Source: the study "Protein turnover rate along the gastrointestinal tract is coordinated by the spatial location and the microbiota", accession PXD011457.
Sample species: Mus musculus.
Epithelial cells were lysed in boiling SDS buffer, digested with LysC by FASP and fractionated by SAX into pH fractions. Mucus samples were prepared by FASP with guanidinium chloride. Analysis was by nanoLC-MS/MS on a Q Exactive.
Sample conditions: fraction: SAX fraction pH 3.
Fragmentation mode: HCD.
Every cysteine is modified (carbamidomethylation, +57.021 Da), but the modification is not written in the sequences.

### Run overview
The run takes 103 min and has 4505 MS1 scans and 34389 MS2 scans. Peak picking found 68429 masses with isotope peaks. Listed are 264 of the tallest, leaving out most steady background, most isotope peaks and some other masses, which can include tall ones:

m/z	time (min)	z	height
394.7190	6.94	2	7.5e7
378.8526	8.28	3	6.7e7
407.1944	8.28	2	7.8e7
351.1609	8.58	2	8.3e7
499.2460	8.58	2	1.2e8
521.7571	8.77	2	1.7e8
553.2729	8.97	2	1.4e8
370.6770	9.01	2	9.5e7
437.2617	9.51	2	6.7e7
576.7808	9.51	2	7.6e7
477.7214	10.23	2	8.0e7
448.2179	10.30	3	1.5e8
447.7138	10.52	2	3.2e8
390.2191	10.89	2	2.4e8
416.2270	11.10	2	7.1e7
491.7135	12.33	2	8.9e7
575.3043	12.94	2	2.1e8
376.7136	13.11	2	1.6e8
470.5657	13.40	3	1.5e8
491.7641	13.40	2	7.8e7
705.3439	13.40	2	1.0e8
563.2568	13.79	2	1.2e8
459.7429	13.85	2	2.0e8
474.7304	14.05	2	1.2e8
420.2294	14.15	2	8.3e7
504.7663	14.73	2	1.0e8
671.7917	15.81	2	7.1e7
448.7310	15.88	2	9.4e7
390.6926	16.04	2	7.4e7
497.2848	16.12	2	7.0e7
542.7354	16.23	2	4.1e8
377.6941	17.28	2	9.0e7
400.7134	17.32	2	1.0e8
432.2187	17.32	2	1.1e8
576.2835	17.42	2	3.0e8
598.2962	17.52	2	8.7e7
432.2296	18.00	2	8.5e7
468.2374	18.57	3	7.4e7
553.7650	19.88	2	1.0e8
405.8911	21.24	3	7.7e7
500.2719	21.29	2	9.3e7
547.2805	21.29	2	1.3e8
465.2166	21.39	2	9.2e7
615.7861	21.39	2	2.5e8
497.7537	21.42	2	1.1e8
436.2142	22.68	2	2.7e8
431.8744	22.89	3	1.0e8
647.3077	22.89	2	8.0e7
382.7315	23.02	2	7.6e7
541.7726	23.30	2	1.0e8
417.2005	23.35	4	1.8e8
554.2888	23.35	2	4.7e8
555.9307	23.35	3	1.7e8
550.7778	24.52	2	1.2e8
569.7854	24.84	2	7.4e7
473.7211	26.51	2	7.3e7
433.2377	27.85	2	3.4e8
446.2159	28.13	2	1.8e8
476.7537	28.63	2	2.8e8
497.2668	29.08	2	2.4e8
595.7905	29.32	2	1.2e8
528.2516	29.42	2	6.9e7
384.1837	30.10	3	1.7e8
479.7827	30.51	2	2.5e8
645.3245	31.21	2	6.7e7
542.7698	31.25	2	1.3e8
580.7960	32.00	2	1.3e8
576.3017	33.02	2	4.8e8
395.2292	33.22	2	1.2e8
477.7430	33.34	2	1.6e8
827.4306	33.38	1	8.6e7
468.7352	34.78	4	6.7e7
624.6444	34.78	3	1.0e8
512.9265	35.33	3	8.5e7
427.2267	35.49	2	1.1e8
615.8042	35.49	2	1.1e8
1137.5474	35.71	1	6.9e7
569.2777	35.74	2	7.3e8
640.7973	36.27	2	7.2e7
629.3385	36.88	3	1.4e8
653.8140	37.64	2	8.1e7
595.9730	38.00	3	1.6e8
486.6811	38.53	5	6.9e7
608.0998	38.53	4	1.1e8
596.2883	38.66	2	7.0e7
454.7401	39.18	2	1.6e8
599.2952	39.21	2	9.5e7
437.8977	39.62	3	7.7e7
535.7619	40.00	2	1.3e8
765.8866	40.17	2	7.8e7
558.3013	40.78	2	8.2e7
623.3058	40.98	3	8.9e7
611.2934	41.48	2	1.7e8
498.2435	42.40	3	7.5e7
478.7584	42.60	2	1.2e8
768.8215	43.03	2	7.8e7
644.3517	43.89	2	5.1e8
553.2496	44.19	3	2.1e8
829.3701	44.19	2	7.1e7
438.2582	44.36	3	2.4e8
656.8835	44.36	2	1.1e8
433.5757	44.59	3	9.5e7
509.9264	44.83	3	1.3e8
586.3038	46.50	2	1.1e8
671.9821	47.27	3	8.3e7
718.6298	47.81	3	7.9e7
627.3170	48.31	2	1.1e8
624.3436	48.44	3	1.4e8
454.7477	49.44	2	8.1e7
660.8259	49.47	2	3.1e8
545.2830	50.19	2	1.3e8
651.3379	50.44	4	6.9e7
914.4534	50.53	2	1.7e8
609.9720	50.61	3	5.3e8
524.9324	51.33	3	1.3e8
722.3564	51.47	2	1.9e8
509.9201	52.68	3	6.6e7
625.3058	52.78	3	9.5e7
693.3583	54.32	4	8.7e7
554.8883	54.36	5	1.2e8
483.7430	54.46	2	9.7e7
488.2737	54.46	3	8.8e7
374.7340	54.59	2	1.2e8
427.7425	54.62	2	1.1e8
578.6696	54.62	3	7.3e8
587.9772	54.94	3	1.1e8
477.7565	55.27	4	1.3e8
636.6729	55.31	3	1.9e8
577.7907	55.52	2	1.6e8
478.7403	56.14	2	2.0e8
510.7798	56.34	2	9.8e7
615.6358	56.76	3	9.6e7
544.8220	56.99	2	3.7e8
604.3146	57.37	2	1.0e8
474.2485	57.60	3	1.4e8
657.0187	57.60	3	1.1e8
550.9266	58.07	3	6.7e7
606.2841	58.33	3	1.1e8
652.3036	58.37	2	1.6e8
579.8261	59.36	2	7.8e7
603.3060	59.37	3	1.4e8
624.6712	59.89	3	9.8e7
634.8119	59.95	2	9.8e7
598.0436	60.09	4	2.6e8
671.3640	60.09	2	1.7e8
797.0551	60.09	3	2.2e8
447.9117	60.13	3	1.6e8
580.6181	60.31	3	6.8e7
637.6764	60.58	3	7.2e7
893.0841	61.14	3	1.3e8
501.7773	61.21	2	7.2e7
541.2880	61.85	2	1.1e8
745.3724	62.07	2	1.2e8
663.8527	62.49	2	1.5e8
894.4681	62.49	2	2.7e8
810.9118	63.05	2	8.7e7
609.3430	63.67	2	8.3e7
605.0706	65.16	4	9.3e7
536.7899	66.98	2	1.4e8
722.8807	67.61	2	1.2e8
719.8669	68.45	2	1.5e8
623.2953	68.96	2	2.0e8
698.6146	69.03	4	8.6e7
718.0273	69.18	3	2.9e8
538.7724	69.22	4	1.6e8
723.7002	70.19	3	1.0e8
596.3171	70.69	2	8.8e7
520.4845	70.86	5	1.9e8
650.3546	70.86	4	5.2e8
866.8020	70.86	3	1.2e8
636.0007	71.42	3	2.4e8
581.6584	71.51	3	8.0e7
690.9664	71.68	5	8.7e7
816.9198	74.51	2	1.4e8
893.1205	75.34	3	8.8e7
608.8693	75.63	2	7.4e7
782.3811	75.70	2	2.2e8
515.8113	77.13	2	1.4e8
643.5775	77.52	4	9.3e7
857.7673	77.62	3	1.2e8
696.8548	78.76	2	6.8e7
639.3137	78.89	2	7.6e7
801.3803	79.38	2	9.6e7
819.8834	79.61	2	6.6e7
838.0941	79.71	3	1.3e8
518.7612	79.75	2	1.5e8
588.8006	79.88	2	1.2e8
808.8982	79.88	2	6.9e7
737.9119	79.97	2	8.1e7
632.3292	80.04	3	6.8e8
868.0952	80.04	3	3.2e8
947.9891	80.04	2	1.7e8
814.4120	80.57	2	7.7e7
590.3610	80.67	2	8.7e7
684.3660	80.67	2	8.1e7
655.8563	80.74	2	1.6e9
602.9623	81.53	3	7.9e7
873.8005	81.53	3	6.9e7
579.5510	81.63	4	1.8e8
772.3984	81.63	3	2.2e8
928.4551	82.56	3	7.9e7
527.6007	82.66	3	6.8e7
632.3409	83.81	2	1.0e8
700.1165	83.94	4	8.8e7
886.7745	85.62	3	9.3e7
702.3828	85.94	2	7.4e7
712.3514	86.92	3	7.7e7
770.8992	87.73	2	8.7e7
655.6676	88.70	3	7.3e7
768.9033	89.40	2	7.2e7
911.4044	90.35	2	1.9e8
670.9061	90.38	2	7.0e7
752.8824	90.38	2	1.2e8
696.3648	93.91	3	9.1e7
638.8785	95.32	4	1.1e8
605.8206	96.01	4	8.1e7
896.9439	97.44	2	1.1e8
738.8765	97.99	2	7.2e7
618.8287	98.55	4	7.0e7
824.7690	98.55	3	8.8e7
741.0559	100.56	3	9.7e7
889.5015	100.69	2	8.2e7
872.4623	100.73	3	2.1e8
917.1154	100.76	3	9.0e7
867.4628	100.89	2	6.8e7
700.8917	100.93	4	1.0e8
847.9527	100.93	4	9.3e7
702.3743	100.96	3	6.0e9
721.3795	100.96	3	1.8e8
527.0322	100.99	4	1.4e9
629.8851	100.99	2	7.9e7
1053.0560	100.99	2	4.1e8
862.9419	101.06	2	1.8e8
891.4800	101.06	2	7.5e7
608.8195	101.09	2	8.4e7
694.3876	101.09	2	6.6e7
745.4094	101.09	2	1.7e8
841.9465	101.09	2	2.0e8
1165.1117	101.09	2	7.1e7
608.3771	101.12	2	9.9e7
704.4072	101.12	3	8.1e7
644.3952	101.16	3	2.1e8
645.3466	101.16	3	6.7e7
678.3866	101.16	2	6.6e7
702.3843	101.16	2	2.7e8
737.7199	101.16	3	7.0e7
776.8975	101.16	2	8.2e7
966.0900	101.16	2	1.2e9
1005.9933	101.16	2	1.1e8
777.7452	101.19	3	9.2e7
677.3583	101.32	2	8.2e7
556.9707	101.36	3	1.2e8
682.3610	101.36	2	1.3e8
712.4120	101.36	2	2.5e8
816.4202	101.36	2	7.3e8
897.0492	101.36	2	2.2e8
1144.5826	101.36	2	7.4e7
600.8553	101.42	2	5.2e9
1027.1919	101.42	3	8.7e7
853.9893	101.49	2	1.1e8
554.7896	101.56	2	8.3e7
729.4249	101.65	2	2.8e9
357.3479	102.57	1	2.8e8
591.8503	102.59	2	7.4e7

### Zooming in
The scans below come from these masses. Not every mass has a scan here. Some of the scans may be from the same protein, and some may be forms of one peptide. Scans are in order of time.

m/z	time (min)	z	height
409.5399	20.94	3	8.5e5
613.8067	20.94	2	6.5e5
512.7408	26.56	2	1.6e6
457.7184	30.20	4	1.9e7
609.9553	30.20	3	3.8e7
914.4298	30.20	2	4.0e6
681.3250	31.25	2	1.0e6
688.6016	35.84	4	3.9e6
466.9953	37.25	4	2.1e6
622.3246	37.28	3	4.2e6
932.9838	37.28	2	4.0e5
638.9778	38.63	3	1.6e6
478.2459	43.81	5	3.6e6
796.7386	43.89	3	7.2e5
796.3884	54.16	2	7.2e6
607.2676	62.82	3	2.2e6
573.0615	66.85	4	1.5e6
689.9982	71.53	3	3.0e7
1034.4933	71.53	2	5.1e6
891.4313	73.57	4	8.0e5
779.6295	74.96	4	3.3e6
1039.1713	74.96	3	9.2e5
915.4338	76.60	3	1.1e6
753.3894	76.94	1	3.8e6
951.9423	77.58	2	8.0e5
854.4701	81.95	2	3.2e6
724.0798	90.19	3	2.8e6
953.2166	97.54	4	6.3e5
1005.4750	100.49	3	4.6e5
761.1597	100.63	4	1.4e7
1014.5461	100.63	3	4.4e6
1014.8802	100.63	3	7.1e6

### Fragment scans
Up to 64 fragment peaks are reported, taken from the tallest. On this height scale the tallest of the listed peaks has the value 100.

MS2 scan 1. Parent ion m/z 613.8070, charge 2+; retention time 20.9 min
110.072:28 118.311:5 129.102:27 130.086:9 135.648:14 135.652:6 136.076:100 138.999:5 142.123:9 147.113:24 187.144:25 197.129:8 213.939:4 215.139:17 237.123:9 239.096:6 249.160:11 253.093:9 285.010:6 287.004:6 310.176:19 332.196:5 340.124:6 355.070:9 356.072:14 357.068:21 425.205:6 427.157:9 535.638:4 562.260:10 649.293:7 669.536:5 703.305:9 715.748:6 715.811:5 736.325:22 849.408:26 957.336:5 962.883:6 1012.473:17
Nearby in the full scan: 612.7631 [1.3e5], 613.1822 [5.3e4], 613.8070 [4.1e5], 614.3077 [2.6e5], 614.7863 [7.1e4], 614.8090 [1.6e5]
Top hit: LTYLSSHDYK
Est. probability: 0.99
Source protein: Target of rapamycin complex 2 subunit MAPKAP1 (Mapkap1, Q8BKH7)
Fragment assignments: y1 (147.113), y2 (310.176), y3 (425.205), y4 (562.260), y5 (649.293), y6 (736.325), y7 (849.408), y8 (1012.473), b2 (215.139), y1-H2O (129.102), y1-NH3 (130.086), b2-H2O (197.129), a2 (187.144), HD internal (253.093), SHD internal (340.124), SSHD internal (427.157), imm. H (110.072), imm. Y (136.076)

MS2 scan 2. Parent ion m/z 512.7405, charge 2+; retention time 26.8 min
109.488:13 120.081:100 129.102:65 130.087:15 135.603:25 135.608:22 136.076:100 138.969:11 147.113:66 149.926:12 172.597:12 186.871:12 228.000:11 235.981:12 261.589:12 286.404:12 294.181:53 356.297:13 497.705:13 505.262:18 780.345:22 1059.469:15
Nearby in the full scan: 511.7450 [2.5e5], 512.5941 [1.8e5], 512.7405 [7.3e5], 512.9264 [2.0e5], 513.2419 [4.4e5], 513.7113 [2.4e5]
Top hit: no confident match

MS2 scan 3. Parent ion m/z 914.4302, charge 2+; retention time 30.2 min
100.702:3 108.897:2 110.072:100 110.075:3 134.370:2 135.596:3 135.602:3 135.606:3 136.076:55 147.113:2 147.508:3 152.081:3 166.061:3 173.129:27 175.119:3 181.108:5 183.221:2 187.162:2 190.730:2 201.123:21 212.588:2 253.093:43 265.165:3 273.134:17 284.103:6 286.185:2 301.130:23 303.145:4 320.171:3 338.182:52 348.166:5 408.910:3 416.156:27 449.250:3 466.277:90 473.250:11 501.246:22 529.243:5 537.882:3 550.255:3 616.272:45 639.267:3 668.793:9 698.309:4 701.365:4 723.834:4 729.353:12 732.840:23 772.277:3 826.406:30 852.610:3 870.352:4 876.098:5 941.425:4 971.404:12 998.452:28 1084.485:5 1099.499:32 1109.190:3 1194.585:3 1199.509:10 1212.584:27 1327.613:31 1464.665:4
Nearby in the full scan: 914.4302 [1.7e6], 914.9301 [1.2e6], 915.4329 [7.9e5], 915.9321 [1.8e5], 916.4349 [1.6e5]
Top hit: SLYHDITGDTSGDYRK
Est. probability: 0.99
Source protein: Annexin A11 (Anxa11, P97384)
Fragment assignments: y1 (147.113), y3 (466.277), y7 (826.406), y8 (941.425), y9 (998.452), y10 (1099.499), y10^2+ (550.255), y11 (1212.584), y12 (1327.613), y13 (1464.665), y13^2+ (732.840), b2 (201.123), b4 (501.246), b5 (616.272), b6 (729.353), y2-NH3 (286.185), y3-NH3 (449.250), y13-H2O^2+ (723.834), a2 (173.129), a4 (473.250), a6 (701.365), HD internal (253.093), YH-CO internal (273.134), YH internal (301.130), YR internal (320.171), YHD internal (416.156), LYHD internal (529.243), imm. H (110.072), imm. Y (136.076)

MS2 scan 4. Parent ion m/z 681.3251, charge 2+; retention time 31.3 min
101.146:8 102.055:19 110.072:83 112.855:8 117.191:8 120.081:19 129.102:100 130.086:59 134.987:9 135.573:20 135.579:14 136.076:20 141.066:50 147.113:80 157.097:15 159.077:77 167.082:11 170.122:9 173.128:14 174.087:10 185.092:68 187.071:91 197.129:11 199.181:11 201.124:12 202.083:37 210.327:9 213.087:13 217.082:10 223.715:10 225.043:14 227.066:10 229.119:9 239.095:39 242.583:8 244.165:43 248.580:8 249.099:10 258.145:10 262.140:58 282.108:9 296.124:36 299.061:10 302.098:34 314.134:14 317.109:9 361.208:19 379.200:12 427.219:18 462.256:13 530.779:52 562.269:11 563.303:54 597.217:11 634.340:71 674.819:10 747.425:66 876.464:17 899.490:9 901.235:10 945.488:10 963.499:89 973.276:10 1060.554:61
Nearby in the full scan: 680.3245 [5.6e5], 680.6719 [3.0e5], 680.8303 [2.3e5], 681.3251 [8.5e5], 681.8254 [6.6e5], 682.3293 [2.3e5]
Top hit: GEDPSELATTVDK
Est. probability: 0.99
Source protein: LEM domain-containing protein 2 (Lemd2, Q6DVA0)
Fragment assignments: y1 (147.113), y2 (262.140), y3 (361.208), y4 (462.256), y5 (563.303), y6 (634.340), y7 (747.425), y8 (876.464), y9 (963.499), y10 (1060.554), y10^2+ (530.779), b2 (187.071), b3 (302.098), y1-H2O (129.102), y1-NH3 (130.086), y9-H2O (945.488), b6-H2O (597.217), a2 (159.077), PS-CO internal (157.097), PS-H2O internal (167.082), TV-CO internal (173.128), PS internal (185.092), TV internal (201.124), DP internal (213.087), SE internal (217.082), PSE-H2O internal (296.124), PSE internal (314.134), PSEL internal (427.219), imm. E (102.055)

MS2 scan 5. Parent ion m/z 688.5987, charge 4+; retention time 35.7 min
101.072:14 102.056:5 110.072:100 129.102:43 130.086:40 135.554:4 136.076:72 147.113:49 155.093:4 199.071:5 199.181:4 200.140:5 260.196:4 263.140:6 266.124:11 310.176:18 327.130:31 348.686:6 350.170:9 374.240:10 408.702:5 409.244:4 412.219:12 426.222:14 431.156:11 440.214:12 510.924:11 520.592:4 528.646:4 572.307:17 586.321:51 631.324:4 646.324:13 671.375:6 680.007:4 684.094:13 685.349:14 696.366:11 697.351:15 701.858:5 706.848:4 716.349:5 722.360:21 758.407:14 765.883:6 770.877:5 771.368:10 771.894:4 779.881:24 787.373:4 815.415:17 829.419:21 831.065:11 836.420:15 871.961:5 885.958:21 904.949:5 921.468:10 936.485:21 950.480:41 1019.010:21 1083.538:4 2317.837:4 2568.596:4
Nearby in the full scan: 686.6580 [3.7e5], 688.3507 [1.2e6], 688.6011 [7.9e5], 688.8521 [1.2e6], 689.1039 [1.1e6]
Top hit: LDHYRAALRSCSQVLEHQPDNIK selected as M+1
Est. probability: 0.90
Source protein: Peptidyl-prolyl cis-trans isomerase FKBP8 (Fkbp8, O35465)
Fragment assignments: y1 (147.113), y2 (260.196), y3 (374.240), y5 (586.321), y7^2+ (426.222), y21^4+ (631.324), b5 (685.349), b13^2+ (779.881), b14^2+ (829.419), b15^2+ (885.958), b16^2+ (950.480), b17^2+ (1019.010), b18^3+ (722.360), b21^3+ (831.065), y1-H2O (129.102), y1-NH3 (130.086), y6-H2O (696.366), y6-NH3 (697.351), y6-H2O^2+ (348.686), b12-H2O^2+ (706.848), b13-H2O^2+ (770.877), b13-NH3^2+ (771.368), precursor-NH3^4+ (684.094), HQ internal (266.124), PDN internal (327.130), PDNI internal (440.214), imm. Q (101.072), imm. E (102.056), imm. H (110.072), imm. Y (136.076)

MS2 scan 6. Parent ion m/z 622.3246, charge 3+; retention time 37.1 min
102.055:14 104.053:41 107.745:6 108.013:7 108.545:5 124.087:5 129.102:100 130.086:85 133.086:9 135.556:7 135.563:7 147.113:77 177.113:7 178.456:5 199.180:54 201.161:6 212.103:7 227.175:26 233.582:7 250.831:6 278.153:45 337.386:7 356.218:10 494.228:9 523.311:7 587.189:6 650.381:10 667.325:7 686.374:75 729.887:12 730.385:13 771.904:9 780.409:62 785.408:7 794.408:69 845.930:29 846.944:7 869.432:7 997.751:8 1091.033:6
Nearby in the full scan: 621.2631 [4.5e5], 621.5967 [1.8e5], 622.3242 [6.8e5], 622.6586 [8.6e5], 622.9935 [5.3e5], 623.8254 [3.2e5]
Top hit: LLEYLRTRPNDSEMK
Est. probability: 0.99
Source protein: Myb-binding protein 1A (Mybbp1a, Q7TPV4)
Fragment assignments: y1 (147.113), y2 (278.153), y4 (494.228), b2 (227.175), b3 (356.218), b8^2+ (523.311), b11^2+ (686.374), b12^2+ (729.887), b13^2+ (794.408), y1-H2O (129.102), y1-NH3 (130.086), b13-H2O^2+ (785.408), a2 (199.180), PN internal (212.103), imm. E (102.055), imm. M (104.053), b12^2+ iso1 (730.385)

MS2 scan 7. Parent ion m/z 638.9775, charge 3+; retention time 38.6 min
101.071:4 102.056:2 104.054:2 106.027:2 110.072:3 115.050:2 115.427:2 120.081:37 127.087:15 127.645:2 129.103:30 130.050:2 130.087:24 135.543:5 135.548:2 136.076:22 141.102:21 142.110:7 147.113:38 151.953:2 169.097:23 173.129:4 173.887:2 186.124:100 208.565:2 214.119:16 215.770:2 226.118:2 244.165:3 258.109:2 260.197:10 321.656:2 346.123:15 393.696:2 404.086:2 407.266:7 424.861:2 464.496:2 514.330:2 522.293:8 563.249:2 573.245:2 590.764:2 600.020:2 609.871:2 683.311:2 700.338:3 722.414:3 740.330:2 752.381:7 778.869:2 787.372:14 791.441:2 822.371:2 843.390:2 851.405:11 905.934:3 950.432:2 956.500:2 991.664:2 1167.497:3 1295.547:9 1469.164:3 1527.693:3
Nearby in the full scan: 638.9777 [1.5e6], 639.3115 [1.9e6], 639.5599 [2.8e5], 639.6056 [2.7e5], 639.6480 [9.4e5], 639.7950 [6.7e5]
Top hit: NVQASRQESYTEDFIK
Est. probability: 0.90
Source protein: Small ribosomal subunit protein uS9m (Mrps9, Q9D7N3)
Fragment assignments: y1 (147.113), y2 (260.197), y3 (407.266), y4 (522.293), y6 (752.381), y13^2+ (787.372), y14^2+ (851.405), b2 (214.119), y1-H2O (129.103), y1-NH3 (130.087), y13-NH3^2+ (778.869), a2 (186.124), QE internal (258.109), TED internal (346.123), imm. Q (101.071), imm. E (102.056), imm. F (120.081), imm. Y (136.076)

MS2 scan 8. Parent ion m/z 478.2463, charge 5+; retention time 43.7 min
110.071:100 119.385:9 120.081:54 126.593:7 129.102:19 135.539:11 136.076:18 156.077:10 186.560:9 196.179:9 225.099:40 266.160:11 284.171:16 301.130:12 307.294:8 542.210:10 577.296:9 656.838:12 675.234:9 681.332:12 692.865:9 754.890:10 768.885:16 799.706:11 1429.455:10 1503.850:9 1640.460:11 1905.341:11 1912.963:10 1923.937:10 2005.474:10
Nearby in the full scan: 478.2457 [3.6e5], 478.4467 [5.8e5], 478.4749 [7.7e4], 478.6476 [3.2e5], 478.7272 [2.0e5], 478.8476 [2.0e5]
Top hit: SHHSLDRRELSFAAVSFYHK
Est. probability: 0.60
Close rivals: something else - 0.40
Source protein: Fatty acid synthase (Fasn, P19096), if the peptide is right
Fragment assignments: y2 (284.171), y5 (681.332), b2 (225.099), b13^2+ (768.885), y1-H2O (129.102), y2-H2O (266.160), b17-NH3 (1923.937), YH internal (301.130), imm. H (110.071), imm. F (120.081), imm. Y (136.076)

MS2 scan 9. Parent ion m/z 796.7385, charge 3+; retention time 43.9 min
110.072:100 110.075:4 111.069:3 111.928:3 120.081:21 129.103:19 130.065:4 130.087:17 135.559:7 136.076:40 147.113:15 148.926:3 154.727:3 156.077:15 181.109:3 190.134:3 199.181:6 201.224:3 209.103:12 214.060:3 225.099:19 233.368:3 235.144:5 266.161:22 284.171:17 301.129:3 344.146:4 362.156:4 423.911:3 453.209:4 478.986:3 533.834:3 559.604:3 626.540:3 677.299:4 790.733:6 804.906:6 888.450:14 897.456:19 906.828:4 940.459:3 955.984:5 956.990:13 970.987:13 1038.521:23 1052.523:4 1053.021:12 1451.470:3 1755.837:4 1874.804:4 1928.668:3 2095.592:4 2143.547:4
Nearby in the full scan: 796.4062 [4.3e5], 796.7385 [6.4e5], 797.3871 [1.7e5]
Top hit: SHHSLDRRELSFAAVSFYHK selected as M+1
Est. probability: 0.90
Source protein: Fatty acid synthase (Fasn, P19096)
Fragment assignments: y1 (147.113), y2 (284.171), b2 (225.099), b3 (362.156), b6 (677.299), b16^2+ (897.456), b17^2+ (970.987), b18^2+ (1052.523), y1-H2O (129.103), y1-NH3 (130.087), y2-H2O (266.161), b3-H2O (344.146), b16-H2O^2+ (888.450), precursor-NH3^3+ (790.733), YH internal (301.129), HSLD internal (453.209), imm. H (110.072), imm. F (120.081), imm. Y (136.076), b18^2+ iso1 (1053.021)

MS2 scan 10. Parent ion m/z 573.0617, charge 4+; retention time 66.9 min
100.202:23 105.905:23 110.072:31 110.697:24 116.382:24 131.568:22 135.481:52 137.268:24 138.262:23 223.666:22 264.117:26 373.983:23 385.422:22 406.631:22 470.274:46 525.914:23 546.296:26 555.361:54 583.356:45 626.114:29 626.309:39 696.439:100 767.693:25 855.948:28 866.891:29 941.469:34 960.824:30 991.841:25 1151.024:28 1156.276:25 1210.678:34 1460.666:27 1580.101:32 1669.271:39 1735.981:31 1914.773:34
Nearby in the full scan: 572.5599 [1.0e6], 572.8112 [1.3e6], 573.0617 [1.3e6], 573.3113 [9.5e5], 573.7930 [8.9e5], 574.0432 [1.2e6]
Top hit: AIREILVNQTAHMLACYRK selected as M+2
Est. probability: 0.90
Source protein: SEC24 homolog D, COPII coat complex component (Sec24d, Q6NXL1)
Fragment assignments: y4 (626.309), y7 (941.469), b4 (470.274), b5 (583.356), b6 (696.439), a5 (555.361), imm. H (110.072)

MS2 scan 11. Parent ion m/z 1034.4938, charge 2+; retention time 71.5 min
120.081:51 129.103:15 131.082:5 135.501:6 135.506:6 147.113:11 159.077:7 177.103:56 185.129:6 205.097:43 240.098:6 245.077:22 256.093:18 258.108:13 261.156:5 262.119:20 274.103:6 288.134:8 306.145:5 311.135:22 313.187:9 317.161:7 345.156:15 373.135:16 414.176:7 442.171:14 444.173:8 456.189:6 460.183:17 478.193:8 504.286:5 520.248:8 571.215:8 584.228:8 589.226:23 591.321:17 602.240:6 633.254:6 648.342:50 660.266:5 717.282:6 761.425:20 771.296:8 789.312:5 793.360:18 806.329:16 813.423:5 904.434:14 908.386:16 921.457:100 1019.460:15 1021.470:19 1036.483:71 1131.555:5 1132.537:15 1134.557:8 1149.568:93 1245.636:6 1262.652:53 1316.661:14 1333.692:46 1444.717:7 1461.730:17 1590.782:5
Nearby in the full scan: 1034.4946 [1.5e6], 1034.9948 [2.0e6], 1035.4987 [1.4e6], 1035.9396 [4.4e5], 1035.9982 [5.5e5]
Top hit: GFGTDEQAIIDCLGSRSNK
Est. probability: 0.99
Source protein: Annexin A11 (Anxa11, P97384)
Fragment assignments: y1 (147.113), y2 (261.156), y4 (504.286), y5 (591.321), y6 (648.342), y7 (761.425), y8 (921.457), y9 (1036.483), y10 (1149.568), y11 (1262.652), y12 (1333.692), y14 (1590.782), b2 (205.097), b3 (262.119), b5 (478.193), b8 (806.329), y1-H2O (129.103), y9-NH3 (1019.460), y10-H2O (1131.555), y10-NH3 (1132.537), y11-NH3 (1245.636), y12-NH3 (1316.661), y13-NH3 (1444.717), b4-H2O (345.156), b5-H2O (460.183), b6-H2O (589.226), b7-H2O (717.282), b8-NH3 (789.312), a2 (177.103), GT-CO internal (131.082), GT internal (159.077), AI internal (185.129), EQ-H2O internal (240.098), DE internal (245.077), GTD-H2O internal (256.093), EQ internal (258.108), GTD internal (274.103), FGT-H2O internal (288.134), FGT internal (306.145), QAI internal (313.187), DEQ internal (373.135), DEQA internal (444.173), imm. F (120.081)

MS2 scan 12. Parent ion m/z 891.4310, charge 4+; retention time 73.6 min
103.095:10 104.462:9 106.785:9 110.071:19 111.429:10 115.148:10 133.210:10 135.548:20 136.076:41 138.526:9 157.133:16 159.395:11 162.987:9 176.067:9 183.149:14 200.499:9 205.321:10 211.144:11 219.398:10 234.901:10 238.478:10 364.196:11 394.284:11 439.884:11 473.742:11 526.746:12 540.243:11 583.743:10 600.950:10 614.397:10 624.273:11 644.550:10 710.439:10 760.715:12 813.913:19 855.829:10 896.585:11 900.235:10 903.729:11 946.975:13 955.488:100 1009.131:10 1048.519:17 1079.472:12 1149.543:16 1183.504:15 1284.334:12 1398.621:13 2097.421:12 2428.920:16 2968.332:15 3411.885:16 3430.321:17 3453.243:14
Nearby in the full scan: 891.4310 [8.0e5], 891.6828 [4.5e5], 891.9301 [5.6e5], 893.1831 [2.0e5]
Top hit: IAQNDHDLGDTSTVADPSVINHLFSHRCLTTQ
Est. probability: 0.60
Close rivals: something else - 0.40
Source protein: Acetyl-coenzyme A synthetase, cytoplasmic (Acss2, Q9QXG4), if the peptide is right
Fragment assignments: y9 (1149.543), y13^2+ (813.913), y16^2+ (955.488), y18^2+ (1048.519), b10 (1079.472), b10^2+ (540.243), y16-NH3^2+ (946.975), a2 (157.133), imm. H (110.071)

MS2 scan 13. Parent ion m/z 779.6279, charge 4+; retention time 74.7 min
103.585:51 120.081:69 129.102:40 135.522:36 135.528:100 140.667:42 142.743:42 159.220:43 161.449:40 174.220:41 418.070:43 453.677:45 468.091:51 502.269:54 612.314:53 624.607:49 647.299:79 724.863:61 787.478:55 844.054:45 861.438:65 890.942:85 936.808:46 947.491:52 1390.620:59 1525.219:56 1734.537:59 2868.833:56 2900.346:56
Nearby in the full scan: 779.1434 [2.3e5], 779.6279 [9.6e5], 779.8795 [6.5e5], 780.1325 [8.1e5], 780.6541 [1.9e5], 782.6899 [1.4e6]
Top hit: ELRLRGYDYGPQFQGICEATLEGEQGK selected as M+1
Est. probability: 0.90
Source protein: Fatty acid synthase (Fasn, P19096)
Fragment assignments: y6 (647.299), y8 (861.438), b8^2+ (502.269), b10^2+ (612.314), b12^2+ (724.863), b15^2+ (890.942), b16^2+ (947.491), y1-H2O (129.102), imm. F (120.081)

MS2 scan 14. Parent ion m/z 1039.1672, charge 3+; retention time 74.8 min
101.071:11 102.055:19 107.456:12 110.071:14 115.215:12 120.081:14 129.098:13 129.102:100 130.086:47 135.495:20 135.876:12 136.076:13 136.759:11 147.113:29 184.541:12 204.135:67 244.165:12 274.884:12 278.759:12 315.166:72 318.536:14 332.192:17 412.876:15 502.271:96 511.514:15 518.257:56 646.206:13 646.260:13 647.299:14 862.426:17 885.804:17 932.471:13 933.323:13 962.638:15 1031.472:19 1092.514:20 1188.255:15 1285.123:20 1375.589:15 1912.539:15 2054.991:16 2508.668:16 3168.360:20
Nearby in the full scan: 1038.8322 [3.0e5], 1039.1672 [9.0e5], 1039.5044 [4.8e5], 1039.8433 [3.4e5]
Top hit: ELRLRGYDYGPQFQGICEATLEGEQGK selected as M+1
Est. probability: 0.35
Close rivals: ELRLRGYDYGPQFQ[Deamidated]GICEATLEGEQGK - 0.30; ELRLRGYDYGPQ[Deamidated]FQGICEATLEGEQGK - 0.25
Source protein: Fatty acid synthase (Fasn, P19096)
Fragment assignments, taking the likeliest candidate: y1 (147.113), y2 (204.135), y3 (332.192), y5 (518.257), y6 (647.299), y9 (932.471), b8^2+ (502.271), b14^2+ (862.426), y1-H2O (129.102), y1-NH3 (130.086), y3-NH3 (315.166), a1 (102.055), imm. Q (101.071), imm. F (120.081), imm. Y (136.076)

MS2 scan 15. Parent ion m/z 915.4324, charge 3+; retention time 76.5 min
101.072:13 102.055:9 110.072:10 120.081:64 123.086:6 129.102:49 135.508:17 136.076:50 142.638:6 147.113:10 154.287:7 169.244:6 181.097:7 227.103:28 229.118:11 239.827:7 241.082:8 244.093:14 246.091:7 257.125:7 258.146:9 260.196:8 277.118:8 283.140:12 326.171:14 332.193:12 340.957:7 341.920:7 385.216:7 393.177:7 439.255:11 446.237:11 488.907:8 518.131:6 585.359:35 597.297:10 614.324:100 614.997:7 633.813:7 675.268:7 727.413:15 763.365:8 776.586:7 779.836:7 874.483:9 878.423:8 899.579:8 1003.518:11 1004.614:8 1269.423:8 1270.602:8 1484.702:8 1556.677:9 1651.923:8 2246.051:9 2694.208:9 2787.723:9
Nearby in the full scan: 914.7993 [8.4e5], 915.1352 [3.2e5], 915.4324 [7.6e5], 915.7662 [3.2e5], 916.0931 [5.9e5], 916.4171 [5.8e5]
Top hit: YNSRLENMNGFEEGVEFLPANNAK selected as M+1
Est. probability: 0.85
Close rivals: something else - 0.15
Source protein: Suppressor of tumorigenicity 14 protein homolog (St14, P56677)
Fragment assignments: y1 (147.113), y3 (332.193), y4 (446.237), y6 (614.324), y7 (727.413), y8 (874.483), y9 (1003.518), b6 (763.365), y1-H2O (129.102), y6-NH3 (597.297), PAN internal (283.140), imm. E (102.055), imm. F (120.081), imm. Y (136.076)

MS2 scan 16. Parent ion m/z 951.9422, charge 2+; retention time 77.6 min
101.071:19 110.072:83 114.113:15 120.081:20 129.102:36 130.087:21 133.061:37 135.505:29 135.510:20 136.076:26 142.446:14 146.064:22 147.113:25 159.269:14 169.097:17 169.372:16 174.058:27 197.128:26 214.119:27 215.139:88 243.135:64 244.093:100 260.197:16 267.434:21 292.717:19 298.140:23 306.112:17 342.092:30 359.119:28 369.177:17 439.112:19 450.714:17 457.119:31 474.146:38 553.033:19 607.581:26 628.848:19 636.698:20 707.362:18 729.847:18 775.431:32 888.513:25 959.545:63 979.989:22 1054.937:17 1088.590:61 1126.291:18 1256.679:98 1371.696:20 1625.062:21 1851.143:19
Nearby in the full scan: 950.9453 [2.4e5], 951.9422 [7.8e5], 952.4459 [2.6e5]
Top hit: [Acetyl]-MDQDDPAEALTELREK
Est. probability: 0.99
Source protein: Adenine nucleotide translocase lysine N-methyltransferase (Antkmt, Q501J2)
Fragment assignments: y1 (147.113), y6 (775.431), y7 (888.513), y8 (959.545), y9 (1088.590), y11 (1256.679), y11^2+ (628.848), y12 (1371.696), b1 (174.058), y1-H2O (129.102), y1-NH3 (130.087), a1 (146.064), PAE internal (298.140), DQD internal (359.119), PAEA internal (369.177), DQDD internal (474.146), imm. Q (101.071)

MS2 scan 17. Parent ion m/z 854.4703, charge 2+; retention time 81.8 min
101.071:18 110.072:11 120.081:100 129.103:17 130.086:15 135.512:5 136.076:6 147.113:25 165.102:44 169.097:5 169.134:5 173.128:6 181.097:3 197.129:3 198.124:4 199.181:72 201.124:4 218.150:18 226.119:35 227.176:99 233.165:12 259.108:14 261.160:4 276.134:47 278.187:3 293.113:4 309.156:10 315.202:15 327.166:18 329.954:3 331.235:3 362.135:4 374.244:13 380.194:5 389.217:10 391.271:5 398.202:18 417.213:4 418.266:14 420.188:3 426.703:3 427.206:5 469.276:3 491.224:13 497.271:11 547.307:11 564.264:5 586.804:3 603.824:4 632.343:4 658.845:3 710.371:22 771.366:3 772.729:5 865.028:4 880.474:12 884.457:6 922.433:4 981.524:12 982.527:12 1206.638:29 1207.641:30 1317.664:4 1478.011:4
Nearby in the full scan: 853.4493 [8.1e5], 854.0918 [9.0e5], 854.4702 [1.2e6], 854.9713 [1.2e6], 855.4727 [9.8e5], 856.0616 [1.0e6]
Top hit: ILFQPQTAVYESLAK
Est. probability: 0.99
Source protein: SEC24 homolog D, COPII coat complex component (Sec24d, Q6NXL1)
Fragment assignments: y1 (147.113), y2 (218.150), y3 (331.235), y4 (418.266), y5 (547.307), y6 (710.371), y8 (880.474), y9 (981.524), y11 (1206.638), y11^2+ (603.824), b2 (227.176), b3 (374.244), y1-H2O (129.103), y1-NH3 (130.086), y2-NH3 (201.124), y12-NH3 (1317.664), y12-H2O^2+ (658.845), a2 (199.181), QP-CO internal (198.124), QP internal (226.119), LF-CO internal (233.165), LF internal (261.160), FQ internal (276.134), YE internal (293.113), PQT-H2O internal (309.156), PQT internal (327.166), LFQ internal (389.217), PQTA internal (398.202), PQTAV internal (497.271), imm. Q (101.071), imm. F (120.081), imm. Y (136.076), y9 iso1 (982.527), y11 iso1 (1207.641)

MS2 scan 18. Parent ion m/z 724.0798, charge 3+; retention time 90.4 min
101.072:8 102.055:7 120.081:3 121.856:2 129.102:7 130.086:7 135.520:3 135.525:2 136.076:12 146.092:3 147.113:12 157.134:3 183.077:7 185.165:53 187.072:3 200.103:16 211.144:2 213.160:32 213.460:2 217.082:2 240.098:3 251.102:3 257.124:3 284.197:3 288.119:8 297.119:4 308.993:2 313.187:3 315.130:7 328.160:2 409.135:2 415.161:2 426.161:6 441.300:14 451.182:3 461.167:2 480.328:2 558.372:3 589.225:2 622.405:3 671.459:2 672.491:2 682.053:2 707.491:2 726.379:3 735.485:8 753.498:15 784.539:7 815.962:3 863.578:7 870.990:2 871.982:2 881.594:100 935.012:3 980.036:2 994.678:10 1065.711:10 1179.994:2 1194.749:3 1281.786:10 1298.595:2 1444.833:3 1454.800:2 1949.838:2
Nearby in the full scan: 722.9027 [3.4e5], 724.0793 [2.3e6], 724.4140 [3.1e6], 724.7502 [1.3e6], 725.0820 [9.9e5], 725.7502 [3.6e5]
Top hit: VLAQQGEYSEAIPILRAALK
Est. probability: 0.99
Source protein: Peptidyl-prolyl cis-trans isomerase FKBP8 (Fkbp8, O35465)
Fragment assignments: y1 (147.113), y5 (558.372), y6 (671.459), y7 (784.539), y8 (881.594), y8^2+ (441.300), y9 (994.678), y10 (1065.711), y11 (1194.749), y12 (1281.786), y15^2+ (815.962), b2 (213.160), b3 (284.197), b7 (726.379), y1-H2O (129.102), y1-NH3 (130.086), y16-H2O^2+ (870.990), y17-H2O^2+ (935.012), a2 (185.165), GE internal (187.072), AQ internal (200.103), IP internal (211.144), SE internal (217.082), YS internal (251.102), QQ internal (257.124), SEA internal (288.119), QGE-H2O internal (297.119), LAQ internal (313.187), QGE internal (315.130), AQQ internal (328.160), YSEA internal (451.182), PILR internal (480.328), PILRAA internal (622.405), imm. Q (101.072), imm. E (102.055), imm. Y (136.076)

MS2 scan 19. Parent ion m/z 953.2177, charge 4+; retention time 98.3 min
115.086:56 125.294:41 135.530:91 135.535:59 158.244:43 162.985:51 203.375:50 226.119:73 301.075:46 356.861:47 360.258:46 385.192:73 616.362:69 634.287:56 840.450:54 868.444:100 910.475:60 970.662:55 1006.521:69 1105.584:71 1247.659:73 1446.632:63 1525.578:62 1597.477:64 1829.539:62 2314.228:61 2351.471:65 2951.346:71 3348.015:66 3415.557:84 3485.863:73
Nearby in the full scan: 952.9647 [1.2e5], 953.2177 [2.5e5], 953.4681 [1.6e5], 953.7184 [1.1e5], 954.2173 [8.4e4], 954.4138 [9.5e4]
Top hit: QRCPAGVVPACHNSEDTVTISGPQAAVNEFVEQLK selected as M+1
Est. probability: 0.60
Close rivals: something else - 0.40
Source protein: Fatty acid synthase (Fasn, P19096), if the peptide is right
Fragment assignments: y5 (616.362), y8 (1006.521), y9 (1105.584), y11 (1247.659), b7^2+ (385.192), b8 (868.444), a8 (840.450), PAG internal (226.119)

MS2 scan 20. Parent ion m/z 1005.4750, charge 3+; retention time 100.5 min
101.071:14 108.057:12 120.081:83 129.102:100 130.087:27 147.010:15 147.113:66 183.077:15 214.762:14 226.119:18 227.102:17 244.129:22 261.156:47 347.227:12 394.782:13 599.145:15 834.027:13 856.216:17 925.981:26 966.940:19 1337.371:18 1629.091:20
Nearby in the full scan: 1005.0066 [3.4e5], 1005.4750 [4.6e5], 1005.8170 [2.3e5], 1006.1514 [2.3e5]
Top hit: not identified

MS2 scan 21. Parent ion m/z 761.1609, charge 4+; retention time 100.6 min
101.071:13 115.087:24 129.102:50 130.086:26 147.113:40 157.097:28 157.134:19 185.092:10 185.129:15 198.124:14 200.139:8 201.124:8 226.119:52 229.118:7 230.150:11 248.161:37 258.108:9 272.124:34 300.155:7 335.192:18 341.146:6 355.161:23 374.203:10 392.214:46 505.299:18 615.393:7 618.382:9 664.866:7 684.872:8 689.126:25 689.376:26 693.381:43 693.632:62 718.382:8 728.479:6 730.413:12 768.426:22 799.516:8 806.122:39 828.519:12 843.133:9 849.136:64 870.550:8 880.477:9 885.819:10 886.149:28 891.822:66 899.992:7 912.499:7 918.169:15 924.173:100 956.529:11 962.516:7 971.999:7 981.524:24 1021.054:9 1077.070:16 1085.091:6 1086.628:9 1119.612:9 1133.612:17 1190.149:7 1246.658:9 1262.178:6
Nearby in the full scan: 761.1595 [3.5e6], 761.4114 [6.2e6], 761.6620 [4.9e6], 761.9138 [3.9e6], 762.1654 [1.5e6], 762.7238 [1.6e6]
Top hit: VGDPQELNGITRSLCAFRQAPLLIGSTK
Est. probability: 0.99
Source protein: Fatty acid synthase (Fasn, P19096)
Fragment assignments: y1 (147.113), y2 (248.161), y3 (335.192), y4 (392.214), y5 (505.299), y6 (618.382), y8 (828.519), y20^3+ (730.413), y21^3+ (768.426), y22^3+ (806.122), y23^3+ (849.136), y24^3+ (891.822), y25^3+ (924.173), y25^4+ (693.381), y26^3+ (962.516), y27^3+ (981.524), b2 (157.097), b3 (272.124), y1-NH3 (130.086), y2-H2O (230.150), y4-H2O (374.203), a2 (129.102), PQ-CO internal (198.124), SL internal (201.124), PQ internal (226.119), QE internal (258.108), DPQ internal (341.146), PQE internal (355.161), imm. Q (101.071), y25^4+ iso1 (693.632)

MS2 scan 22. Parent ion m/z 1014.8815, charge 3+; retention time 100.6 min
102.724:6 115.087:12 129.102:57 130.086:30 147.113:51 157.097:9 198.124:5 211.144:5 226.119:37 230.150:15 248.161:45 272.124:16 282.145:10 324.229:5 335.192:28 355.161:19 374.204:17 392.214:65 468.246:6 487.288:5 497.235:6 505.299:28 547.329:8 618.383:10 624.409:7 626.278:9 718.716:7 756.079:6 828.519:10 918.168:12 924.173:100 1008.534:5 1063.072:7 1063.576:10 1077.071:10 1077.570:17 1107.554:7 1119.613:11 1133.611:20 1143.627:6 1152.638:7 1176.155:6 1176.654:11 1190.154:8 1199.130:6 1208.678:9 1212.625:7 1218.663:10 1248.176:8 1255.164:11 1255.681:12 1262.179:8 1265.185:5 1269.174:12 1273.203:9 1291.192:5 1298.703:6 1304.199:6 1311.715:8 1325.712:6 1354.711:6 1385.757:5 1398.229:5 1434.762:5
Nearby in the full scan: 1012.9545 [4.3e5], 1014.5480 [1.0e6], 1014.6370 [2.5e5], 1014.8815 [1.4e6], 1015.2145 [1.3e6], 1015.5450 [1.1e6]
Top hit: VGDPQELNGITRSLCAFRQAPLLIGSTK selected as M+1
Est. probability: 0.90
Source protein: Fatty acid synthase (Fasn, P19096)
Fragment assignments: y1 (147.113), y2 (248.161), y3 (335.192), y4 (392.214), y5 (505.299), y6 (618.383), y8 (828.519), y22^2+ (1208.678), y23^2+ (1273.203), y25^2+ (1385.757), y25^3+ (924.173), b2 (157.097), b3 (272.124), b5 (497.235), b6 (626.278), b20^2+ (1107.554), b22^2+ (1212.625), b23^2+ (1269.174), b24^2+ (1325.712), y1-NH3 (130.086), y2-H2O (230.150), y4-H2O (374.204), y5-H2O (487.288), y21-NH3^2+ (1143.627), y26-NH3^2+ (1434.762), a2 (129.102), precursor-H2O^3+ (1008.534), PQ-CO internal (198.124), PL internal (211.144), PQ internal (226.119), PLL internal (324.229), PQE internal (355.161), PQEL internal (468.246)

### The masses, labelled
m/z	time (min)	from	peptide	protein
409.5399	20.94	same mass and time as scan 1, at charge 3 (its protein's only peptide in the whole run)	LTYLSSHDYK	Mapkap1 (rests on one peptide)
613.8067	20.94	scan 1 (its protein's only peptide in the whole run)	LTYLSSHDYK	Mapkap1 (rests on one peptide)
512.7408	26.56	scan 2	unknown	-
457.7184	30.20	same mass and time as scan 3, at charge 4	SLYHDITGDTSGDYRK	Anxa11
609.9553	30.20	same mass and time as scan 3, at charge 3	SLYHDITGDTSGDYRK	Anxa11
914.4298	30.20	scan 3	SLYHDITGDTSGDYRK	Anxa11
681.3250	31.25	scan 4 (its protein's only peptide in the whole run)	GEDPSELATTVDK	Lemd2 (rests on one peptide)
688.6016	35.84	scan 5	LDHYRAALRSCSQVLEHQPDNIK selected as M+1	Fkbp8
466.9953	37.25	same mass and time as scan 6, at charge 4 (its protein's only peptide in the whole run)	LLEYLRTRPNDSEMK	Mybbp1a (rests on one peptide)
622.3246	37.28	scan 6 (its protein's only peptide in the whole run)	LLEYLRTRPNDSEMK	Mybbp1a (rests on one peptide)
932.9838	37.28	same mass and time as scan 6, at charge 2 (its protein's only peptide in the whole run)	LLEYLRTRPNDSEMK	Mybbp1a (rests on one peptide)
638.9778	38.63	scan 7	NVQASRQESYTEDFIK	Mrps9
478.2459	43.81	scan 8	SHHSLDRRELSFAAVSFYHK (uncertain)	Fasn, if the peptide is right
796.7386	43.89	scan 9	SHHSLDRRELSFAAVSFYHK selected as M+1	Fasn
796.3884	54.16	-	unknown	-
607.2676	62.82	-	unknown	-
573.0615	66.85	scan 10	AIREILVNQTAHMLACYRK selected as M+2	Sec24d
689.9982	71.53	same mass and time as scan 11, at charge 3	GFGTDEQAIIDCLGSRSNK	Anxa11
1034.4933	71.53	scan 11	GFGTDEQAIIDCLGSRSNK	Anxa11
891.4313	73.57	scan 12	IAQNDHDLGDTSTVADPSVINHLFSHRCLTTQ (uncertain)	Acss2, if the peptide is right
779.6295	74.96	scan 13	ELRLRGYDYGPQFQGICEATLEGEQGK selected as M+1	Fasn
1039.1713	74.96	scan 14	ELRLRGYDYGPQFQGICEATLEGEQGK selected as M+1 (uncertain)	Fasn
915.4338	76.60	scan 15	YNSRLENMNGFEEGVEFLPANNAK selected as M+1	St14
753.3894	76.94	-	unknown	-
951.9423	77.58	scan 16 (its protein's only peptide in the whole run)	[Acetyl]-MDQDDPAEALTELREK	Antkmt (rests on one peptide)
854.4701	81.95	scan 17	ILFQPQTAVYESLAK	Sec24d
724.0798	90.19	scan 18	VLAQQGEYSEAIPILRAALK	Fkbp8
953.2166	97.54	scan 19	QRCPAGVVPACHNSEDTVTISGPQAAVNEFVEQLK selected as M+1 (uncertain)	Fasn, if the peptide is right
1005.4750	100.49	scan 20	unknown	-
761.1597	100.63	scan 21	VGDPQELNGITRSLCAFRQAPLLIGSTK	Fasn
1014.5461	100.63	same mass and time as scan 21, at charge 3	VGDPQELNGITRSLCAFRQAPLLIGSTK	Fasn
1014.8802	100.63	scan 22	VGDPQELNGITRSLCAFRQAPLLIGSTK selected as M+1	Fasn

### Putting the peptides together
- Scans 3 and 11: 2 peptides of Annexin A11 (Anxa11, P97384). These scans cover residues 213-231 and 478-493 of its 503 residues.
- Scans 5 and 18: 2 peptides of Peptidyl-prolyl cis-trans isomerase FKBP8 (Fkbp8, O35465). These scans cover residues 275-297 and 305-324 of its 402 residues.
- Scans 9, 13, 14, 21 and 22: 3 peptides of Fatty acid synthase (Fasn, P19096). These scans cover residues 299-326, 994-1020 and 2400-2419 of its 2504 residues. Scans 8 and 19 may belong here too.
- Scans 10 and 17: 2 peptides of SEC24 homolog D, COPII coat complex component (Sec24d, Q6NXL1). These scans cover residues 609-623 and 804-822 of its 1032 residues.